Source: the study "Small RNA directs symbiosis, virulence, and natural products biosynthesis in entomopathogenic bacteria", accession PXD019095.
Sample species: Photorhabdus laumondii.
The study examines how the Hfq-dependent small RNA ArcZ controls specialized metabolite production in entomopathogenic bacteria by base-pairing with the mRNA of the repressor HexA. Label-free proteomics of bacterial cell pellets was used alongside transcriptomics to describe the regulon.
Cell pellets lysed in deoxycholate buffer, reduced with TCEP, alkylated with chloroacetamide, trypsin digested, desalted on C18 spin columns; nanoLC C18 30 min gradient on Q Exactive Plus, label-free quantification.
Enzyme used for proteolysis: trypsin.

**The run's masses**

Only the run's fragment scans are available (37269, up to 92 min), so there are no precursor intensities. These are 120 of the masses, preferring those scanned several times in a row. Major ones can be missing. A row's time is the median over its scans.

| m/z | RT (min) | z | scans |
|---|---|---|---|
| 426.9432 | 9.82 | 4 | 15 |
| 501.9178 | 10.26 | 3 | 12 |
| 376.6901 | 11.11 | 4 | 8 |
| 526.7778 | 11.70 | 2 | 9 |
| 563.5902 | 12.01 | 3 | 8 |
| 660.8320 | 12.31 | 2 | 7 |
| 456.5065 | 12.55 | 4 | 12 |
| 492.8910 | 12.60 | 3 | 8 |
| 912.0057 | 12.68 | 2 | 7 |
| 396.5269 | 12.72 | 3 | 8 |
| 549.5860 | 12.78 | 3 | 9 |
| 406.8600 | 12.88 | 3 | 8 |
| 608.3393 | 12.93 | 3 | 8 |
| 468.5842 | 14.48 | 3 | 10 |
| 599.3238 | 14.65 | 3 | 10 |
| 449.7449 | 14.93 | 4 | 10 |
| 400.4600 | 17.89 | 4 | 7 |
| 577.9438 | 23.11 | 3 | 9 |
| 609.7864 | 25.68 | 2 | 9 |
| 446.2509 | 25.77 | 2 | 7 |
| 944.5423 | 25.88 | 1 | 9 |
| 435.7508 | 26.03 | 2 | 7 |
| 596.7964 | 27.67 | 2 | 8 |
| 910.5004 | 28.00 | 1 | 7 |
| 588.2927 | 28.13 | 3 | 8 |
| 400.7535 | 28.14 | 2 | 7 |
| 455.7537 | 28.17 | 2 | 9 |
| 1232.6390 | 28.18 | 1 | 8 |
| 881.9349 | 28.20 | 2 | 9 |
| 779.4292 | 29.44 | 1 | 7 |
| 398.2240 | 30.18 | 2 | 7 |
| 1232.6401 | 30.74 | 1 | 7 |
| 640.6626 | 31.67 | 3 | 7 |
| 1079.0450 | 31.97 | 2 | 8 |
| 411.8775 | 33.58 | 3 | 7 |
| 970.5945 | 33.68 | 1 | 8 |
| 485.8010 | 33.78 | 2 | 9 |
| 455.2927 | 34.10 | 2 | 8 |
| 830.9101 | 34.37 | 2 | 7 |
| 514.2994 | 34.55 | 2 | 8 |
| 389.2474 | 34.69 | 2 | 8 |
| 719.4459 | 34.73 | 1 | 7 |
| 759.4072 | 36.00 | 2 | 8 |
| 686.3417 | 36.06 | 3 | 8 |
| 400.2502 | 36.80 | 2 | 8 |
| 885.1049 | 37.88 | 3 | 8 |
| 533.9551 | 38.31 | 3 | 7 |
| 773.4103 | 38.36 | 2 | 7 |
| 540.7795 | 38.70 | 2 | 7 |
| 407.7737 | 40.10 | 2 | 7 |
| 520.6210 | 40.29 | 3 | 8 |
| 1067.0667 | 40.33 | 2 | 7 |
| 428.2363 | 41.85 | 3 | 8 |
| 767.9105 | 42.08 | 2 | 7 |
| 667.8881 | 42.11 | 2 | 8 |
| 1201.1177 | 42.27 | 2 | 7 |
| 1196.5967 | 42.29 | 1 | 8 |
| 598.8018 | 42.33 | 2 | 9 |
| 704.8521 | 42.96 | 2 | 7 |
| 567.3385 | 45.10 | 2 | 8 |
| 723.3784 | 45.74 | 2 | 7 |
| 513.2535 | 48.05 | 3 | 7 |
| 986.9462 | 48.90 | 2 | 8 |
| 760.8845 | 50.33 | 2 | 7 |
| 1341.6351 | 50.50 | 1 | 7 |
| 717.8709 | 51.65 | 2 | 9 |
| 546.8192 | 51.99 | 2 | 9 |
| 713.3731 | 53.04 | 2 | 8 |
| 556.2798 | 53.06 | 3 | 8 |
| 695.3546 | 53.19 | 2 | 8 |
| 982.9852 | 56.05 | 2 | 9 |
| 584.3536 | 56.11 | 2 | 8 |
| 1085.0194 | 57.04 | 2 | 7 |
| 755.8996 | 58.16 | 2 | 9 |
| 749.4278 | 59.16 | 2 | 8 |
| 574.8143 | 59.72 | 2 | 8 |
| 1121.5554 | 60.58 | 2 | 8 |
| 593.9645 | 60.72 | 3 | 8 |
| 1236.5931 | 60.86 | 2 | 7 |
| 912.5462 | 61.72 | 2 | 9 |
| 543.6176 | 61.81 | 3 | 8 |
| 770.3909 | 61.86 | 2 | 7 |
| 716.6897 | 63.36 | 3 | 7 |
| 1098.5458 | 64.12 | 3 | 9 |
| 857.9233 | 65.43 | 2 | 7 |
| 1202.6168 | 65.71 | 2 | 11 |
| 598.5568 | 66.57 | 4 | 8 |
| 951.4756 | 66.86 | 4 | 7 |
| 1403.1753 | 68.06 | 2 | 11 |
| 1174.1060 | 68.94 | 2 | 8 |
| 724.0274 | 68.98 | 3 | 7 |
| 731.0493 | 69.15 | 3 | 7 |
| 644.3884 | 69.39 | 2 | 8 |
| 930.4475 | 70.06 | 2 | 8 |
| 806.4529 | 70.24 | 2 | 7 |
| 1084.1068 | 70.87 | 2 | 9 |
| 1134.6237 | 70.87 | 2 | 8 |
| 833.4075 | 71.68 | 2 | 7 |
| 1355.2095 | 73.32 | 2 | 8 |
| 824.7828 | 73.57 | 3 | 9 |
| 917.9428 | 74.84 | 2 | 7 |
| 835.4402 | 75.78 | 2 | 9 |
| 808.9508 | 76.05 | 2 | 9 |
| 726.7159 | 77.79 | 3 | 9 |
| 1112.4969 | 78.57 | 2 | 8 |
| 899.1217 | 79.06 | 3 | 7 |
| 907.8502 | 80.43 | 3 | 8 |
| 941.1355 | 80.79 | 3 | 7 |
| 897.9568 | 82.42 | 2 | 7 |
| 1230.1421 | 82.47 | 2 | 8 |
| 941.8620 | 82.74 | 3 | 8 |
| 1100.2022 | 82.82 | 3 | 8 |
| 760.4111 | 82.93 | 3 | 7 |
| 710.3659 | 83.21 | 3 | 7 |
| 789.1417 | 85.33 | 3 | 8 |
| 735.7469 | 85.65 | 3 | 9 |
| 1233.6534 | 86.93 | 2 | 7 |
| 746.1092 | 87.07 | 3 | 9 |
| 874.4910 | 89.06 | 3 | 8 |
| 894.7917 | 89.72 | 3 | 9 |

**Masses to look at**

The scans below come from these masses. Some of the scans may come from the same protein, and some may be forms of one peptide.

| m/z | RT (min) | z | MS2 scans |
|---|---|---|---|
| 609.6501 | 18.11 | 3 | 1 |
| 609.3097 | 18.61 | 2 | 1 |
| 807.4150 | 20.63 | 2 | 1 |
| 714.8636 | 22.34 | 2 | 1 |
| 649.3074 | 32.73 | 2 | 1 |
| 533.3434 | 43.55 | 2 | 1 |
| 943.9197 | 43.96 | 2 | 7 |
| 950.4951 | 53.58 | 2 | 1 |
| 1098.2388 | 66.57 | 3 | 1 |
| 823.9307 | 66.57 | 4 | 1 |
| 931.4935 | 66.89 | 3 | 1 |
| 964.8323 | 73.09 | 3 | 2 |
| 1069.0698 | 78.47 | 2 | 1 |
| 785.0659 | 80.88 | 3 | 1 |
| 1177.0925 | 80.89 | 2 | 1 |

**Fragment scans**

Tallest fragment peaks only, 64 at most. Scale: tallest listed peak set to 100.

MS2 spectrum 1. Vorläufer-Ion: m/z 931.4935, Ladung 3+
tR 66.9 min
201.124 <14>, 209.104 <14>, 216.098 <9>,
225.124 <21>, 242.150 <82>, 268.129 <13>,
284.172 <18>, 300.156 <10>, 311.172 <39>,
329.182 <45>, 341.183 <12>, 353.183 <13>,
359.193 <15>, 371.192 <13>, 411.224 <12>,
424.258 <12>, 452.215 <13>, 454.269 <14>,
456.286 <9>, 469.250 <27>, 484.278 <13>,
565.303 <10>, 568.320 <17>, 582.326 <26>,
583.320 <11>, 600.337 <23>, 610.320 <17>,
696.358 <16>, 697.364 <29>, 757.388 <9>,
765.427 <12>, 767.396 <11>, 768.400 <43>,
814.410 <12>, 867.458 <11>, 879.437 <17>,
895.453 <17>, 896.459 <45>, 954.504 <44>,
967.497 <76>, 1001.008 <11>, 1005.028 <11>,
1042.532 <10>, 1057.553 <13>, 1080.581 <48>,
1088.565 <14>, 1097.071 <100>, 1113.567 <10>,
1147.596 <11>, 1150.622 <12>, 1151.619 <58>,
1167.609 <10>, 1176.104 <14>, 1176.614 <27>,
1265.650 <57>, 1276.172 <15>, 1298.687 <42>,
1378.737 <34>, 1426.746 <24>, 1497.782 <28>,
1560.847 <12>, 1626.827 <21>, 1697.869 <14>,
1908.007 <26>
Plausible peptides: {"LQSLGTPSTPLAEAQFALAQAEVNAHK": "99%"}
Protein: Miniconductance mechanosensitive channel MscM (mscM, A0A6L9JP19)
Ions assigned:
m/z 284.172: y2 +HK
m/z 469.250: y4 +NA
m/z 568.320: y5 +V
m/z 768.400: y7 +AE
m/z 896.459: y8 +Q
m/z 967.497: y9 +A
m/z 1080.581: y10 +L
m/z 1151.619: y11 +A
m/z 1298.687: y12 +F
m/z 1426.746: y13 +Q
m/z 1497.782: y14 +A
m/z 1626.827: y15 +E
m/z 1697.869: y16 +A
m/z 1908.007: y18 +PL
m/z 954.504: y18^2
m/z 1005.028: y19^2 +T
m/z 1097.071: y21^2 +PS
m/z 1147.596: y22^2 +T
m/z 1176.104: y23^2 +G
m/z 1276.172: y25^2 +SL
m/z 242.150: b2 +LQ
m/z 329.182: b3 +S
m/z 600.337: b6 +LGT
m/z 879.437: y8-17
m/z 1088.565: y21-17^2
m/z 225.124: b2-17
m/z 311.172: b3-18
m/z 424.258: b4-18
m/z 582.326: b6-18
m/z 767.396: b8-17
m/z 867.458: b9-18
m/z 201.124: internal SL
m/z 209.104: internal AH
m/z 216.098: internal QS
m/z 300.156: internal AEV
m/z 359.193: internal SLGT
m/z 411.224: internal PLAE
m/z 610.320: internal PLAEAQ
m/z 583.320: b6-18 13C
m/z 1176.614: y23^2 13C

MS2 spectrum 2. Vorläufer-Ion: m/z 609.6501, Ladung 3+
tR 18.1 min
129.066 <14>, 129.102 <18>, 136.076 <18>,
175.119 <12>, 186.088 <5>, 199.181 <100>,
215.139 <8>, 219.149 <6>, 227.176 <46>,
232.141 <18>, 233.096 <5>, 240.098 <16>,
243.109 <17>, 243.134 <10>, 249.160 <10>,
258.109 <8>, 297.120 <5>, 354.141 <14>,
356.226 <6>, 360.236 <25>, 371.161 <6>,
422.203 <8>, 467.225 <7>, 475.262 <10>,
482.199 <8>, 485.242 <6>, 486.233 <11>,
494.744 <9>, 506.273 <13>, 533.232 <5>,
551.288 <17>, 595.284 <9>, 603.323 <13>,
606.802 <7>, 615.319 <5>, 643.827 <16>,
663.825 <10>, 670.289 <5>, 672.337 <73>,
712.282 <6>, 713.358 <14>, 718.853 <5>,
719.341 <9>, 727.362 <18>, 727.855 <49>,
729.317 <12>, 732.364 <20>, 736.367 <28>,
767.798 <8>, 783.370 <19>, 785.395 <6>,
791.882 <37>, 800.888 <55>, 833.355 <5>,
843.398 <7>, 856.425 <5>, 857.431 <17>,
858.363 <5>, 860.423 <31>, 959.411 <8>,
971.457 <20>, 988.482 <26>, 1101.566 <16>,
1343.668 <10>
Plausible peptides: {"LLEQGGQLQQEQDKGR": "99%"}
Protein: Miniconductance mechanosensitive channel MscM (mscM, A0A6L9JP19)
Ions assigned:
m/z 175.119: y1 +R
m/z 232.141: y2 +G
m/z 360.236: y3 +K
m/z 475.262: y4 +D
m/z 603.323: y5 +Q
m/z 732.364: y6 +E
m/z 860.423: y7 +Q
m/z 988.482: y8 +Q
m/z 494.744: y8^2
m/z 1101.566: y9 +L
m/z 551.288: y9^2
m/z 615.319: y10^2 +Q
m/z 643.827: y11^2 +G
m/z 1343.668: y12 +G
m/z 672.337: y12^2
m/z 736.367: y13^2 +Q
m/z 800.888: y14^2 +E
m/z 857.431: y15^2 +L
m/z 227.176: b2 +LL
m/z 843.398: y7-17
m/z 422.203: y7-17^2
m/z 971.457: y8-17
m/z 486.233: y8-17^2
m/z 606.802: y10-17^2
m/z 663.825: y12-17^2
m/z 727.362: y13-18^2
m/z 727.855: y13-17^2
m/z 791.882: y14-18^2
m/z 199.181: a2
m/z 186.088: internal QG
m/z 215.139: internal LE-28
m/z 240.098: internal EQ-18
m/z 243.109: internal QGG
m/z 243.134: internal LE
m/z 258.109: internal EQ

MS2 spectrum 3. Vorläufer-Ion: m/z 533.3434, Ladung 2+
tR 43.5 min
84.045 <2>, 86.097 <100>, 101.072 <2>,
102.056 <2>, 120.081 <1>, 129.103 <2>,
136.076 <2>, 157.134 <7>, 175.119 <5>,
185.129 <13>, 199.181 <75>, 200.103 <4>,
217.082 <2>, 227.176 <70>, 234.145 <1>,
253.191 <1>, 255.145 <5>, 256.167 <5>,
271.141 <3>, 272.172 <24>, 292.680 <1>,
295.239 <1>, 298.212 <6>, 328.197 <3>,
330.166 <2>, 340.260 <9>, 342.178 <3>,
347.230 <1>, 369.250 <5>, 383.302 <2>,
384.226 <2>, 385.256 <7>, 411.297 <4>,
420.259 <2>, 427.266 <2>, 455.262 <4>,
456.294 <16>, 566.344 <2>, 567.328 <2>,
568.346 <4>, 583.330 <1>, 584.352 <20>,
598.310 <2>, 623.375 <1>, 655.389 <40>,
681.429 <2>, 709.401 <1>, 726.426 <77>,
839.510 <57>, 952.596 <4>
Plausible peptides: {"LLIAAQAIPR": "99%"}
Protein: Uroporphyrinogen-III C-methyltransferase (hemX, A0A6L9JIF1)
Ions assigned:
m/z 175.119: y1 +R
m/z 272.172: y2 +P
m/z 385.256: y3 +I
m/z 456.294: y4 +A
m/z 584.352: y5 +Q
m/z 292.680: y5^2
m/z 655.389: y6 +A
m/z 328.197: y6^2
m/z 726.426: y7 +A
m/z 839.510: y8 +I
m/z 420.259: y8^2
m/z 952.596: y9 +L
m/z 227.176: b2 +LL
m/z 340.260: b3 +I
m/z 411.297: b4 +A
m/z 681.429: b7 +AQA
m/z 255.145: y2-17
m/z 567.328: y5-17
m/z 709.401: y7-17
m/z 199.181: a2
m/z 383.302: a4
m/z 157.134: internal IA-28
m/z 185.129: internal IA
m/z 200.103: internal AQ
m/z 256.167: internal IAA
m/z 271.141: internal AAQ
m/z 298.212: internal LIA
m/z 342.178: internal AAQA
m/z 369.250: internal LIAA
m/z 384.226: internal IAAQ
m/z 84.045: immonium Q-17
m/z 86.097: immonium L/I
m/z 101.072: immonium Q

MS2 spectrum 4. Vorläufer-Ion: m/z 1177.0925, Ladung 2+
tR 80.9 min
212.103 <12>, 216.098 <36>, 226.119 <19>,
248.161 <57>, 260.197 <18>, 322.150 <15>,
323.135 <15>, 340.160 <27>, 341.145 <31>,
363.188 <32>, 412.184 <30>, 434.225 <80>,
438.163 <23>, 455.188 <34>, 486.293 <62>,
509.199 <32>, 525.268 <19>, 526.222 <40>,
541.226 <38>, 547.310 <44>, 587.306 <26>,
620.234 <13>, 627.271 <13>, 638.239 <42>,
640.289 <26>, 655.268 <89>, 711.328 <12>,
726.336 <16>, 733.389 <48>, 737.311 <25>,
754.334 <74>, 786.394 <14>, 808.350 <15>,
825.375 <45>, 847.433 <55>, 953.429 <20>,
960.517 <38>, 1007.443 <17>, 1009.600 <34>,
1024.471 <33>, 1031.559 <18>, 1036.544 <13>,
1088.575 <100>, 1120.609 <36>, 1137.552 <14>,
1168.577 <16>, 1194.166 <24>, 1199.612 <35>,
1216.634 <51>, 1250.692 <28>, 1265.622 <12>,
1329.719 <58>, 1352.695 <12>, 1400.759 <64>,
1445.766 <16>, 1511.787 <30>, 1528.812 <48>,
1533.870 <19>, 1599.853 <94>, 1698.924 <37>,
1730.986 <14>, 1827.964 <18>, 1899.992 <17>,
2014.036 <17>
Plausible peptides: {"NPQDAEVAQALQGALNWIADTK": "99%"}
Protein: Miniconductance mechanosensitive channel MscM (mscM, A0A6L9JP19)
Ions assigned:
m/z 248.161: y2 +TK
m/z 363.188: y3 +D
m/z 434.225: y4 +A
m/z 547.310: y5 +I
m/z 733.389: y6 +W
m/z 847.433: y7 +N
m/z 960.517: y8 +L
m/z 1031.559: y9 +A
m/z 1088.575: y10 +G
m/z 1216.634: y11 +Q
m/z 1329.719: y12 +L
m/z 1400.759: y13 +A
m/z 1528.812: y14 +Q
m/z 1599.853: y15 +A
m/z 1698.924: y16 +V
m/z 1827.964: y17 +E
m/z 2014.036: y19 +DA
m/z 212.103: b2 +NP
m/z 340.160: b3 +Q
m/z 455.188: b4 +D
m/z 526.222: b5 +A
m/z 655.268: b6 +E
m/z 754.334: b7 +V
m/z 825.375: b8 +A
m/z 953.429: b9 +Q
m/z 1024.471: b10 +A
m/z 1137.552: b11 +L
m/z 1265.622: b12 +Q
m/z 1199.612: y11-17
m/z 1511.787: y14-17
m/z 322.150: b3-18
m/z 323.135: b3-17
m/z 438.163: b4-17
m/z 509.199: b5-17
m/z 638.239: b6-17
m/z 737.311: b7-17
m/z 808.350: b8-17
m/z 1007.443: b10-17
m/z 627.271: a6
m/z 726.336: a7
m/z 1168.577: precursor-17^2
m/z 226.119: internal PQ
m/z 341.145: internal PQD
m/z 412.184: internal PQDA
m/z 541.226: internal PQDAE
m/z 640.289: internal PQDAEV

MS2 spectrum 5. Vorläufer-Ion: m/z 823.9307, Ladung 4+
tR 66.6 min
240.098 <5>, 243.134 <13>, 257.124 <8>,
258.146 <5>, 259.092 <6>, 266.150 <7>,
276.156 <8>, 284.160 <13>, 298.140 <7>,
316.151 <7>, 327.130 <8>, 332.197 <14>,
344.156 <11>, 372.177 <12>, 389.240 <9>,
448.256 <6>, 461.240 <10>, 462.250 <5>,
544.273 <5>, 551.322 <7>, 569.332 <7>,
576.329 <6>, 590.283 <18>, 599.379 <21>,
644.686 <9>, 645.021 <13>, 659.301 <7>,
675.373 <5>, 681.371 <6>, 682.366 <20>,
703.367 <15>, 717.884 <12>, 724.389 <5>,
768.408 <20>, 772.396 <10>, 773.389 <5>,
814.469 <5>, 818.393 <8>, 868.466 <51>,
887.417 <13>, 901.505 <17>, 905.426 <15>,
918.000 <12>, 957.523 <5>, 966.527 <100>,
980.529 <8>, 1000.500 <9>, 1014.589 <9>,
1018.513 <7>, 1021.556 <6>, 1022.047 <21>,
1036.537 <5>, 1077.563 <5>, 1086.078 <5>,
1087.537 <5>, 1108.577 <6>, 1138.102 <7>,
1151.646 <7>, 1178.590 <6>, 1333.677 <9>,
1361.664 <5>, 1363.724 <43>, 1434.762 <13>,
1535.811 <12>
Plausible peptides: {"AFLEEIDSLSQQPVSITAPDHLSSQPLLEK": "99%"}
Protein: Uroporphyrinogen-III C-methyltransferase (hemX, A0A6L9JIF1)
Ions assigned:
m/z 276.156: y2 +EK
m/z 389.240: y3 +L
m/z 599.379: y5 +PL
m/z 814.469: y7 +SQ
m/z 901.505: y8 +S
m/z 1014.589: y9 +L
m/z 1151.646: y10 +H
m/z 576.329: y10^2
m/z 1363.724: y12 +PD
m/z 682.366: y12^2
m/z 1434.762: y13 +A
m/z 717.884: y13^2
m/z 1535.811: y14 +T
m/z 768.408: y14^2
m/z 868.466: y16^2 +SI
m/z 918.000: y17^2 +V
m/z 966.527: y18^2 +P
m/z 644.686: y18^3
m/z 1138.102: y21^2 +SQQ
m/z 332.197: b3 +AFL
m/z 461.240: b4 +E
m/z 590.283: b5 +E
m/z 703.367: b6 +I
m/z 818.393: b7 +D
m/z 905.426: b8 +S
m/z 1018.513: b9 +L
m/z 1361.664: b12 +SQQ
m/z 258.146: y2-18
m/z 957.523: y18-18^2
m/z 1021.556: y19-18^2
m/z 1022.047: y19-17^2
m/z 1086.078: y20-17^2
m/z 887.417: b8-18
m/z 1000.500: b9-18
m/z 1087.537: b10-18
m/z 675.373: a6
m/z 1333.677: a12
m/z 243.134: internal LE
m/z 257.124: internal QQ
m/z 259.092: internal EE
m/z 266.150: internal PVS-18
m/z 284.160: internal PVS
m/z 298.140: internal IDS-18
m/z 316.151: internal IDS
m/z 344.156: internal SQQ
m/z 372.177: internal LEE
m/z 569.332: internal PVSITA
m/z 462.250: b4 13C
m/z 645.021: y18^3 13C

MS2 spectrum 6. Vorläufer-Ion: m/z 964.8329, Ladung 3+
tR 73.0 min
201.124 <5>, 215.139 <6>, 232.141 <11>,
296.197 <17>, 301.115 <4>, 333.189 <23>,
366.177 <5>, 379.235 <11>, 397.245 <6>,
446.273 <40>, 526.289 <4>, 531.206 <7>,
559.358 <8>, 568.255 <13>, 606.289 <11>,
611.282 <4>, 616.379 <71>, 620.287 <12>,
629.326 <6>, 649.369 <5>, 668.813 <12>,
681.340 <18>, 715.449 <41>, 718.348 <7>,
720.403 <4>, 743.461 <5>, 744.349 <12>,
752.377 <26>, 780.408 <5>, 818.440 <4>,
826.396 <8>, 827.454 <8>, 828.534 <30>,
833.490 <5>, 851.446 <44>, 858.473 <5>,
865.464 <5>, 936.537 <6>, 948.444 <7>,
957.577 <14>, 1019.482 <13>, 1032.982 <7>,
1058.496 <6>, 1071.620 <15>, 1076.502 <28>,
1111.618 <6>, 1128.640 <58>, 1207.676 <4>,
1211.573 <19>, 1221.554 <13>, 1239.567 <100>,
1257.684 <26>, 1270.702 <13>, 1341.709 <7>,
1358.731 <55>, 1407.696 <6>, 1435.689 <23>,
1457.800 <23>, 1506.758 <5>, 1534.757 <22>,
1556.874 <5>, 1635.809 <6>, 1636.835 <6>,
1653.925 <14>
Plausible peptides: no peptide assigned

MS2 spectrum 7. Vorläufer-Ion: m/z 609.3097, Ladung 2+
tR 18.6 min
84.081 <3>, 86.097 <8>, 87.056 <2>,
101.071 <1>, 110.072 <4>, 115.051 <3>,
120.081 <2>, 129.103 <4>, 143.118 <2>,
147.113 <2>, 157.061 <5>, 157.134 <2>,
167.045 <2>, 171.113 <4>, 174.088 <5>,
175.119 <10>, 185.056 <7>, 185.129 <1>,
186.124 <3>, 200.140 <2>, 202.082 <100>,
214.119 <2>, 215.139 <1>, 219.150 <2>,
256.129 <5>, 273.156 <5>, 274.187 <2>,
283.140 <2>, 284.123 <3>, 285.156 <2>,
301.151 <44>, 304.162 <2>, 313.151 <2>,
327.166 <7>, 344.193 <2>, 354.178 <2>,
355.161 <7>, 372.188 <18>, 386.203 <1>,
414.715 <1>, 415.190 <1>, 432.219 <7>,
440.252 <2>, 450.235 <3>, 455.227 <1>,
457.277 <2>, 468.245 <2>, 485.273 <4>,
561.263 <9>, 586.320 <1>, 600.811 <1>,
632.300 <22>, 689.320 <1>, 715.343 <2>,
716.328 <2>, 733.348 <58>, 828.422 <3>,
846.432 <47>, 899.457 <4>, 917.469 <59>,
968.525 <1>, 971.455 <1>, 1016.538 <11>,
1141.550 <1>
Plausible peptides: {"SNVALTAEQER": "99%"}
Protein: Miniconductance mechanosensitive channel MscM (mscM, A0A6L9JP19)
Ions assigned:
m/z 175.119: y1 +R
m/z 304.162: y2 +E
m/z 432.219: y3 +Q
m/z 561.263: y4 +E
m/z 632.300: y5 +A
m/z 733.348: y6 +T
m/z 846.432: y7 +L
m/z 917.469: y8 +A
m/z 1016.538: y9 +V
m/z 202.082: b2 +SN
m/z 301.151: b3 +V
m/z 372.188: b4 +A
m/z 485.273: b5 +L
m/z 586.320: b6 +T
m/z 415.190: y3-17
m/z 715.343: y6-18
m/z 716.328: y6-17
m/z 828.422: y7-18
m/z 414.715: y7-18^2
m/z 899.457: y8-18
m/z 450.235: y8-18^2
m/z 185.056: b2-17
m/z 283.140: b3-18
m/z 284.123: b3-17
m/z 354.178: b4-18
m/z 355.161: b4-17
m/z 468.245: b5-17
m/z 174.088: a2
m/z 273.156: a3
m/z 344.193: a4
m/z 457.277: a5
m/z 143.118: internal VA-28
m/z 157.134: internal AL-28
m/z 171.113: internal VA
m/z 185.129: internal AL
m/z 186.124: internal NV-28
m/z 214.119: internal NV
m/z 215.139: internal LT
m/z 285.156: internal NVA
m/z 86.097: immonium L/I
m/z 87.056: immonium N
m/z 101.071: immonium Q

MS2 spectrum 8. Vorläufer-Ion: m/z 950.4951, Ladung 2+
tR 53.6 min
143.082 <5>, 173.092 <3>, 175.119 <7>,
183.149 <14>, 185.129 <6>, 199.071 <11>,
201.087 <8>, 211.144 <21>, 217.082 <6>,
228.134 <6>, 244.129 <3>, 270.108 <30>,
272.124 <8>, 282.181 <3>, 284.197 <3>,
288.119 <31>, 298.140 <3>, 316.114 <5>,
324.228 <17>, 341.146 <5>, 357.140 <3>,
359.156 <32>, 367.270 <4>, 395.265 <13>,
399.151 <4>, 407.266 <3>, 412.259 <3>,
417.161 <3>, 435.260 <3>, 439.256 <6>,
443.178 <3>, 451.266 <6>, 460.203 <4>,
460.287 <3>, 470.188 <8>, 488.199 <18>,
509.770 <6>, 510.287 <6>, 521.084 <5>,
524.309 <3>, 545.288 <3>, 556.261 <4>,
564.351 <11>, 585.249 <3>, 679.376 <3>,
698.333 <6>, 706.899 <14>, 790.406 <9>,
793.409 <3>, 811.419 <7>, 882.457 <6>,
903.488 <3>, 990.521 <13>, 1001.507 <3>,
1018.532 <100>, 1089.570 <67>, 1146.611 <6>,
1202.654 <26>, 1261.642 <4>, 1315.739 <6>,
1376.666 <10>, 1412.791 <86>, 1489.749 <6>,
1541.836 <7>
Plausible peptides: {"DTAAEPLLAPNQDIYLR": "99%"}
Protein: Uroporphyrinogen-III C-methyltransferase (hemX, A0A6L9JIF1)
Ions assigned:
m/z 175.119: y1 +R
m/z 451.266: y3 +YL
m/z 564.351: y4 +I
m/z 679.376: y5 +D
m/z 1018.532: y8 +PNQ
m/z 509.770: y8^2
m/z 1089.570: y9 +A
m/z 545.288: y9^2
m/z 1202.654: y10 +L
m/z 1315.739: y11 +L
m/z 1412.791: y12 +P
m/z 706.899: y12^2
m/z 1541.836: y13 +E
m/z 217.082: b2 +DT
m/z 288.119: b3 +A
m/z 359.156: b4 +A
m/z 488.199: b5 +E
m/z 585.249: b6 +P
m/z 698.333: b7 +L
m/z 811.419: b8 +L
m/z 882.457: b9 +A
m/z 790.406: y6-17
m/z 1001.507: y8-17
m/z 199.071: b2-18
m/z 270.108: b3-18
m/z 341.146: b4-18
m/z 470.188: b5-18
m/z 793.409: b8-18
m/z 460.203: a5
m/z 143.082: internal AA
m/z 173.092: internal TA
m/z 183.149: internal PL-28
m/z 201.087: internal AE
m/z 211.144: internal PL
m/z 244.129: internal TAA
m/z 272.124: internal AAE
m/z 282.181: internal LAP
m/z 298.140: internal AEP
m/z 324.228: internal PLL
m/z 395.265: internal PLLA
Apparently also in the isolation window: AIVQLDDGVSISAGDTLAR (2+, m/z 951.00): b2 185.129, b3 284.197, b4 412.259, y4 460.287, y9 903.488, y10 990.521, y12 1146.611, y13 1261.642, y14 1376.666, y15 1489.749

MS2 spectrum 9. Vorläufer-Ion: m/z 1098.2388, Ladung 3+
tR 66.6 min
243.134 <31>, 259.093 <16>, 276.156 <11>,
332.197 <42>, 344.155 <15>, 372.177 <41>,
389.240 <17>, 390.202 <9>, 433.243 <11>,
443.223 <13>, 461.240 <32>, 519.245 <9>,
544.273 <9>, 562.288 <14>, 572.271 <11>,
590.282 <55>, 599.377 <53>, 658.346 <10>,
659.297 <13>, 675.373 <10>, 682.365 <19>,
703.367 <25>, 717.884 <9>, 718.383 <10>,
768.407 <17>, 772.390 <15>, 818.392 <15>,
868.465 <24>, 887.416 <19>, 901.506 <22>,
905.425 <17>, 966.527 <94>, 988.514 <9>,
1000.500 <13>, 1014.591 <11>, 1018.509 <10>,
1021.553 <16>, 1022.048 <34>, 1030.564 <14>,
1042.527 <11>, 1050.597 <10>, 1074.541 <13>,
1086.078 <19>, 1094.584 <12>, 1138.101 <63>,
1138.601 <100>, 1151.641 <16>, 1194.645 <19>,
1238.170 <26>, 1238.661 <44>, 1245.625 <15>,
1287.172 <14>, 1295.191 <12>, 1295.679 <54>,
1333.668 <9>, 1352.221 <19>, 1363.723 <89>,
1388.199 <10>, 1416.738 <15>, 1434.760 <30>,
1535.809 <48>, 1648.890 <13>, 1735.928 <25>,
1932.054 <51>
Same neutral mass as scan 5, at another charge and at about the same time. Shared peaks include that scan's y12^2, y13, y13^2, y14, y14^2, y16^2, y18^2 and y21^2.
Plausible peptides: {"AFLEEIDSLSQQPVSITAPDHLSSQPLLEK": "99%"}
Protein: Uroporphyrinogen-III C-methyltransferase (hemX, A0A6L9JIF1)
Ions assigned:
m/z 276.156: y2 +EK
m/z 389.240: y3 +L
m/z 599.377: y5 +PL
m/z 901.506: y8 +SSQ
m/z 1014.591: y9 +L
m/z 1151.641: y10 +H
m/z 1363.723: y12 +PD
m/z 682.365: y12^2
m/z 1434.760: y13 +A
m/z 717.884: y13^2
m/z 1535.809: y14 +T
m/z 768.407: y14^2
m/z 1648.890: y15 +I
m/z 1735.928: y16 +S
m/z 868.465: y16^2
m/z 1932.054: y18 +PV
m/z 966.527: y18^2
m/z 1030.564: y19^2 +Q
m/z 1094.584: y20^2 +Q
m/z 1138.101: y21^2 +S
m/z 1194.645: y22^2 +L
m/z 1238.170: y23^2 +S
m/z 1295.679: y24^2 +D
m/z 1352.221: y25^2 +I
m/z 1416.738: y26^2 +E
m/z 332.197: b3 +AFL
m/z 461.240: b4 +E
m/z 590.282: b5 +E
m/z 703.367: b6 +I
m/z 818.392: b7 +D
m/z 905.425: b8 +S
m/z 1018.509: b9 +L
m/z 1021.553: y19-18^2
m/z 1022.048: y19-17^2
m/z 1086.078: y20-17^2
m/z 572.271: b5-18
m/z 887.416: b8-18
m/z 1000.500: b9-18
m/z 433.243: a4
m/z 562.288: a5
m/z 675.373: a6
m/z 243.134: internal LE
m/z 259.093: internal EE
m/z 344.155: internal SQQ
m/z 372.177: internal LEE
m/z 390.202: internal FLE
m/z 519.245: internal FLEE
m/z 718.383: y13^2 13C
m/z 1138.601: y21^2 13C
m/z 1238.661: y23^2 13C

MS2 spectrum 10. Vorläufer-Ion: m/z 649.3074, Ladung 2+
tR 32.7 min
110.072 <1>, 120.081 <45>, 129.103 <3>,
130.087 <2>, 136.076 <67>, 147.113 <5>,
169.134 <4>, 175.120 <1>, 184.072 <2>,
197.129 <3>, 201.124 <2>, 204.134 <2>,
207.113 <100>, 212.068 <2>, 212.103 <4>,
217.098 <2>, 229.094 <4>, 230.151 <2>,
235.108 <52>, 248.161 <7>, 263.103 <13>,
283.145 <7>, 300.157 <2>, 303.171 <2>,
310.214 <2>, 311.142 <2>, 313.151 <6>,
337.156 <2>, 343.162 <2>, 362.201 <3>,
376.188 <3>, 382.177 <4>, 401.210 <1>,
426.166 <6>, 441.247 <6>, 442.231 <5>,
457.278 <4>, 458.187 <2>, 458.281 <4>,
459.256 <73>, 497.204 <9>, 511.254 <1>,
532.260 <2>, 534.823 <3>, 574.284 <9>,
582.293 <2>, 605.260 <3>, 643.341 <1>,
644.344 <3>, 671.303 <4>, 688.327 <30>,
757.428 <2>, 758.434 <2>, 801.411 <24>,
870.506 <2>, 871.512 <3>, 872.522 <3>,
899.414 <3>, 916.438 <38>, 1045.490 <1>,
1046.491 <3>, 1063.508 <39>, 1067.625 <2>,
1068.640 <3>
Plausible peptides: {"AYFDINDPNTK": "99%"}
Protein: Uroporphyrinogen-III C-methyltransferase (hemX, A0A6L9JIF1)
Ions assigned:
m/z 147.113: y1 +K
m/z 248.161: y2 +T
m/z 362.201: y3 +N
m/z 459.256: y4 +P
m/z 574.284: y5 +D
m/z 688.327: y6 +N
m/z 801.411: y7 +I
m/z 401.210: y7^2
m/z 916.438: y8 +D
m/z 1063.508: y9 +F
m/z 532.260: y9^2
m/z 235.108: b2 +AY
m/z 382.177: b3 +F
m/z 497.204: b4 +D
m/z 129.103: y1-18
m/z 130.087: y1-17
m/z 230.151: y2-18
m/z 441.247: y4-18
m/z 442.231: y4-17
m/z 671.303: y6-17
m/z 899.414: y8-17
m/z 1045.490: y9-18
m/z 217.098: b2-18
m/z 207.113: a2
m/z 212.103: internal PN
m/z 263.103: internal FD
m/z 283.145: internal YF-28
m/z 311.142: internal YF
m/z 313.151: internal PNT
m/z 343.162: internal DIN
m/z 376.188: internal FDI
m/z 426.166: internal YFD
m/z 458.187: internal DIND
m/z 120.081: immonium F
m/z 136.076: immonium Y

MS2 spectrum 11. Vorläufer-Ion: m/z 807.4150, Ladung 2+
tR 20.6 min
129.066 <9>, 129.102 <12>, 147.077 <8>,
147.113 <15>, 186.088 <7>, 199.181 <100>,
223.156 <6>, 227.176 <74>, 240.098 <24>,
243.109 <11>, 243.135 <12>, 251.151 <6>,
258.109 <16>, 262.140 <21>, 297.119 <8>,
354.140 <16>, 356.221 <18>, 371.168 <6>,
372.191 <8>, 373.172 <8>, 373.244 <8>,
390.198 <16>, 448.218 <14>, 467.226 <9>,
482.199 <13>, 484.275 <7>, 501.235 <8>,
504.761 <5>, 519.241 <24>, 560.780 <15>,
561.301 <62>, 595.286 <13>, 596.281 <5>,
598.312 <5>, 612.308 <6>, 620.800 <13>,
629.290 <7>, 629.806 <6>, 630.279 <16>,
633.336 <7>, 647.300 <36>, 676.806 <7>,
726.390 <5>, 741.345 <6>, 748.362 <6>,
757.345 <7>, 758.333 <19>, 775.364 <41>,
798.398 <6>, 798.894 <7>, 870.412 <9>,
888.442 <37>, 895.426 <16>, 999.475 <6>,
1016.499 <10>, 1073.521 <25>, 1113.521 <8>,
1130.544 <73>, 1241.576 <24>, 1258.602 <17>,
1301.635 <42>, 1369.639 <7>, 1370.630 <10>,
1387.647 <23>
Compared with scan 2, the neutral mass is about 213.11 Da lighter. Recurring here: that scan's b2. Shifted by that mass: scan 2's y6 to 519.241 (y4 here), y7 to 647.300 (y5 here), y8 to 775.364 (y6 here), y9 to 888.442 (y7 here), y12 to 1130.544 (y10 here).
Plausible peptides: {"LLEQGGQLQQEQDK": "99%"}
Protein: Miniconductance mechanosensitive channel MscM (mscM, A0A6L9JP19)
Ions assigned:
m/z 147.113: y1 +K
m/z 262.140: y2 +D
m/z 390.198: y3 +Q
m/z 519.241: y4 +E
m/z 647.300: y5 +Q
m/z 775.364: y6 +Q
m/z 888.442: y7 +L
m/z 1016.499: y8 +Q
m/z 1073.521: y9 +G
m/z 1130.544: y10 +G
m/z 1258.602: y11 +Q
m/z 629.806: y11^2
m/z 1387.647: y12 +E
m/z 227.176: b2 +LL
m/z 356.221: b3 +E
m/z 484.275: b4 +Q
m/z 129.102: y1-18
m/z 372.191: y3-18
m/z 373.172: y3-17
m/z 501.235: y4-18
m/z 629.290: y5-18
m/z 630.279: y5-17
m/z 757.345: y6-18
m/z 758.333: y6-17
m/z 999.475: y8-17
m/z 1113.521: y10-17
m/z 1241.576: y11-17
m/z 620.800: y11-18^2
m/z 1369.639: y12-18
m/z 1370.630: y12-17
m/z 199.181: a2
m/z 798.398: precursor-18^2
m/z 798.894: precursor-17^2
m/z 186.088: internal QG
m/z 240.098: internal EQ-18
m/z 243.109: internal QGG
m/z 243.135: internal LE
m/z 258.109: internal EQ
m/z 371.168: internal QGGQ

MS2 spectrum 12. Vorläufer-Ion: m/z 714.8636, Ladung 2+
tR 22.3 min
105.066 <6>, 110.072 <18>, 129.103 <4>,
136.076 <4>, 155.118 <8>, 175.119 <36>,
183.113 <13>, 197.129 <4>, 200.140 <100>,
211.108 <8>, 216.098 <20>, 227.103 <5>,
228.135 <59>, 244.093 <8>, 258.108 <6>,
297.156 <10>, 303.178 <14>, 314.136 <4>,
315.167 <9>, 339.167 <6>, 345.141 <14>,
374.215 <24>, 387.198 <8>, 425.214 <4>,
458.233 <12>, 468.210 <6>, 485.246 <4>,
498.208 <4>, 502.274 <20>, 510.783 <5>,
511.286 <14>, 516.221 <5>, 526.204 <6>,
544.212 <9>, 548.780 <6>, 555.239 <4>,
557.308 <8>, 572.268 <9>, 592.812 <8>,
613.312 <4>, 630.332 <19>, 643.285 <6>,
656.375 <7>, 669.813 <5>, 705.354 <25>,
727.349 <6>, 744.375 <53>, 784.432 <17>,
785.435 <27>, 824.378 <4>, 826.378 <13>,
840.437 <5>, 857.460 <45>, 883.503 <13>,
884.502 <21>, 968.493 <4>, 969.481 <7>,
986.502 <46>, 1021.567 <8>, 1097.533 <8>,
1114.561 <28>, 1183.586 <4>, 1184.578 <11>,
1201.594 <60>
Plausible peptides: {"NLSQELNQQAQR": "99%"}
Protein: Miniconductance mechanosensitive channel MscM (mscM, A0A6L9JP19)
Ions assigned:
m/z 175.119: y1 +R
m/z 303.178: y2 +Q
m/z 374.215: y3 +A
m/z 502.274: y4 +Q
m/z 630.332: y5 +Q
m/z 744.375: y6 +N
m/z 857.460: y7 +L
m/z 986.502: y8 +E
m/z 1114.561: y9 +Q
m/z 1201.594: y10 +S
m/z 228.135: b2 +NL
m/z 315.167: b3 +S
m/z 572.268: b5 +QE
m/z 485.246: y4-17
m/z 613.312: y5-17
m/z 727.349: y6-17
m/z 840.437: y7-17
m/z 968.493: y8-18
m/z 969.481: y8-17
m/z 1097.533: y9-17
m/z 548.780: y9-18^2
m/z 1183.586: y10-18
m/z 1184.578: y10-17
m/z 211.108: b2-17
m/z 297.156: b3-18
m/z 425.214: b4-18
m/z 555.239: b5-17
m/z 200.140: a2
m/z 216.098: internal SQ
m/z 258.108: internal QE
m/z 345.141: internal SQE

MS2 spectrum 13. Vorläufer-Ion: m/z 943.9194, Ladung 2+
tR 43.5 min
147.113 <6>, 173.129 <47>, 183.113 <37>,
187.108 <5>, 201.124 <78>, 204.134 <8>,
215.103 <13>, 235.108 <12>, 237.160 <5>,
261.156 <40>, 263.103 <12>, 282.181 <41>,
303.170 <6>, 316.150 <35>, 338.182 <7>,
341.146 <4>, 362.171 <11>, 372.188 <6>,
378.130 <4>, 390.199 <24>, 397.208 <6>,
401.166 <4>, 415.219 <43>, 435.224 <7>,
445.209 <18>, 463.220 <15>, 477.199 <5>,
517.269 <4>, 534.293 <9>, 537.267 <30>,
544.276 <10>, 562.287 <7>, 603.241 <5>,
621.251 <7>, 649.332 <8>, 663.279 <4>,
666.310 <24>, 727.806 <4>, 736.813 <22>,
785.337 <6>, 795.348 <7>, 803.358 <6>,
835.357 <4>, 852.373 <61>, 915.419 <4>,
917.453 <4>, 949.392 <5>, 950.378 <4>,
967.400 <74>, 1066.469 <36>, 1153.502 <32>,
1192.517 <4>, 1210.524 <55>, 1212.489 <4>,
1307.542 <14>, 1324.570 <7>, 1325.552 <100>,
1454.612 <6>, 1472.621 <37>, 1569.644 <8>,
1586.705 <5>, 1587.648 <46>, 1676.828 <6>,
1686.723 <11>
Plausible peptides: not identified

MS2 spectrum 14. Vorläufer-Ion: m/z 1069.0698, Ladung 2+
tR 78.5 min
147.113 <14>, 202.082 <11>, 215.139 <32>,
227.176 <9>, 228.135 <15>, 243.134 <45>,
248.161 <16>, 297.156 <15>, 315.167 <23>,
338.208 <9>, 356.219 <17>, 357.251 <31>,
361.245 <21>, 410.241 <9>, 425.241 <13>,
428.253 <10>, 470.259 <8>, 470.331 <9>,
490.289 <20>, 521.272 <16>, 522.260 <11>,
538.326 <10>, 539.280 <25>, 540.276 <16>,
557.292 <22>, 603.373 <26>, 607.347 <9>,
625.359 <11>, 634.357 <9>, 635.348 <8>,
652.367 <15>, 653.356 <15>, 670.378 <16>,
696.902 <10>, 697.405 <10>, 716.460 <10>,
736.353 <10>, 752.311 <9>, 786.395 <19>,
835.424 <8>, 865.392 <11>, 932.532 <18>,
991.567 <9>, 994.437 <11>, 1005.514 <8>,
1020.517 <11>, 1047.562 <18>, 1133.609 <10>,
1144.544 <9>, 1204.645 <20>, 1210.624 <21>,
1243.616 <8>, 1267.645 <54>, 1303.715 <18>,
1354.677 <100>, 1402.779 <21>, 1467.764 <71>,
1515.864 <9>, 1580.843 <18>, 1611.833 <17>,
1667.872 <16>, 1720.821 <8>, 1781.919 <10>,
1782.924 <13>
Plausible peptides: {"ELLNSLLSGYDSEILELTK": "99%"}
Protein: Miniconductance mechanosensitive channel MscM (mscM, A0A6L9JP19)
Ions assigned:
m/z 147.113: y1 +K
m/z 248.161: y2 +T
m/z 361.245: y3 +L
m/z 490.289: y4 +E
m/z 603.373: y5 +L
m/z 716.460: y6 +I
m/z 932.532: y8 +SE
m/z 1047.562: y9 +D
m/z 1210.624: y10 +Y
m/z 1267.645: y11 +G
m/z 1354.677: y12 +S
m/z 1467.764: y13 +L
m/z 1580.843: y14 +L
m/z 1667.872: y15 +S
m/z 1781.919: y16 +N
m/z 243.134: b2 +EL
m/z 356.219: b3 +L
m/z 470.259: b4 +N
m/z 557.292: b5 +S
m/z 670.378: b6 +L
m/z 338.208: b3-18
m/z 539.280: b5-18
m/z 652.367: b6-18
m/z 653.356: b6-17
m/z 215.139: a2
m/z 202.082: internal NS
m/z 227.176: internal LL
m/z 228.135: internal LN
m/z 297.156: internal LNS-18
m/z 315.167: internal LNS
m/z 428.253: internal LLNS
m/z 540.276: b5-18 13C
m/z 1782.924: y16 13C

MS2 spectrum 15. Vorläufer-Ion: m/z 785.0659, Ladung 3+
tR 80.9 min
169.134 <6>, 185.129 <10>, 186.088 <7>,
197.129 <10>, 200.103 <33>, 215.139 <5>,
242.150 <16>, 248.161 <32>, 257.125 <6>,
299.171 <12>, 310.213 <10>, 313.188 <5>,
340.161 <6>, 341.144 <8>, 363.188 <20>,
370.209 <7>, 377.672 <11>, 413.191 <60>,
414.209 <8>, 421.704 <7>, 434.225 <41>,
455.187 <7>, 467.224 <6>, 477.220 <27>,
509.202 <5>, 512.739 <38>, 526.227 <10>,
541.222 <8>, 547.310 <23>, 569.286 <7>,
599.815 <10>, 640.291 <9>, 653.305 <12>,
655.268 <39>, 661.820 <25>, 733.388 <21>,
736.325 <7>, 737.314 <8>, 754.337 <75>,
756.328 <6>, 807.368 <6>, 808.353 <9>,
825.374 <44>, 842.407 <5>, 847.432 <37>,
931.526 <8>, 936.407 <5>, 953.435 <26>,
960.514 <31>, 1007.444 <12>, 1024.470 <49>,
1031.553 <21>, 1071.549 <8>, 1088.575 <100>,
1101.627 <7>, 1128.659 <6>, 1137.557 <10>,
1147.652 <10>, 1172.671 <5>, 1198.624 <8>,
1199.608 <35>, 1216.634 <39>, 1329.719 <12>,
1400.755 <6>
The same neutral mass as scan 4, at another charge and at about the same time. Shared peaks include that scan's y6, y7, y8, y9, y10, y11, y12 and y13.
Plausible peptides: {"NPQDAEVAQALQGALNWIADTK": "95%"}
Protein: Miniconductance mechanosensitive channel MscM (mscM, A0A6L9JP19)
Ions assigned:
m/z 248.161: y2 +TK
m/z 363.188: y3 +D
m/z 434.225: y4 +A
m/z 547.310: y5 +I
m/z 733.388: y6 +W
m/z 847.432: y7 +N
m/z 960.514: y8 +L
m/z 1031.553: y9 +A
m/z 1088.575: y10 +G
m/z 1216.634: y11 +Q
m/z 1329.719: y12 +L
m/z 1400.755: y13 +A
m/z 1071.549: y20^2
m/z 340.161: b3 +NPQ
m/z 455.187: b4 +D
m/z 526.227: b5 +A
m/z 655.268: b6 +E
m/z 754.337: b7 +V
m/z 825.374: b8 +A
m/z 953.435: b9 +Q
m/z 1024.470: b10 +A
m/z 1137.557: b11 +L
m/z 1198.624: y11-18
m/z 1199.608: y11-17
m/z 599.815: y11-18^2
m/z 509.202: b5-17
m/z 736.325: b7-18
m/z 737.314: b7-17
m/z 807.368: b8-18
m/z 808.353: b8-17
m/z 936.407: b9-17
m/z 1007.444: b10-17
m/z 185.129: internal AL
m/z 186.088: internal QG
m/z 200.103: internal AQ
m/z 242.150: internal LQ
m/z 257.125: internal QGA
m/z 299.171: internal VAQ
m/z 313.188: internal QAL
m/z 341.144: internal PQD
m/z 370.209: internal VAQA
m/z 414.209: internal LNW
m/z 541.222: internal PQDAE
m/z 640.291: internal PQDAEV

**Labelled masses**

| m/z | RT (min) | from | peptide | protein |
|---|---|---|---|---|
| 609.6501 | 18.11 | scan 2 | LLEQGGQLQQEQDKGR | mscM |
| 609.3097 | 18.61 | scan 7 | SNVALTAEQER | mscM |
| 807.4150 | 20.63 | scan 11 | LLEQGGQLQQEQDK | mscM |
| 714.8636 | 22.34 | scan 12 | NLSQELNQQAQR | mscM |
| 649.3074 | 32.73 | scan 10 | AYFDINDPNTK | hemX |
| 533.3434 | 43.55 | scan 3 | LLIAAQAIPR | hemX |
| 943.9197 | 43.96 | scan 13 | no label | - |
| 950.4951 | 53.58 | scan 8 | DTAAEPLLAPNQDIYLR | hemX |
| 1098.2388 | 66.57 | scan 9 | AFLEEIDSLSQQPVSITAPDHLSSQPLLEK | hemX |
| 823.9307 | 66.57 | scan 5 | AFLEEIDSLSQQPVSITAPDHLSSQPLLEK | hemX |
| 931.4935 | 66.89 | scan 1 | LQSLGTPSTPLAEAQFALAQAEVNAHK | mscM |
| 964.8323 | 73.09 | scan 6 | no label | - |
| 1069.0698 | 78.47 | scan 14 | ELLNSLLSGYDSEILELTK | mscM |
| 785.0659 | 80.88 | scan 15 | NPQDAEVAQALQGALNWIADTK | mscM |
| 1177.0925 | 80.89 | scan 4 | NPQDAEVAQALQGALNWIADTK | mscM |

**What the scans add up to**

- Scans 1, 2, 4, 7, 11, 12, 14 and 15: 7 peptides of Miniconductance mechanosensitive channel MscM (mscM, A0A6L9JP19). These scans cover residues 40-61, 118-133, 160-186, 269-280, 369-379 and 390-408 of its 1111 residues.
- Scans 3, 5, 8, 9 and 10: 4 peptides of Uroporphyrinogen-III C-methyltransferase (hemX, A0A6L9JIF1). These scans cover residues 266-282, 289-298 and 317-357 of its 377 residues.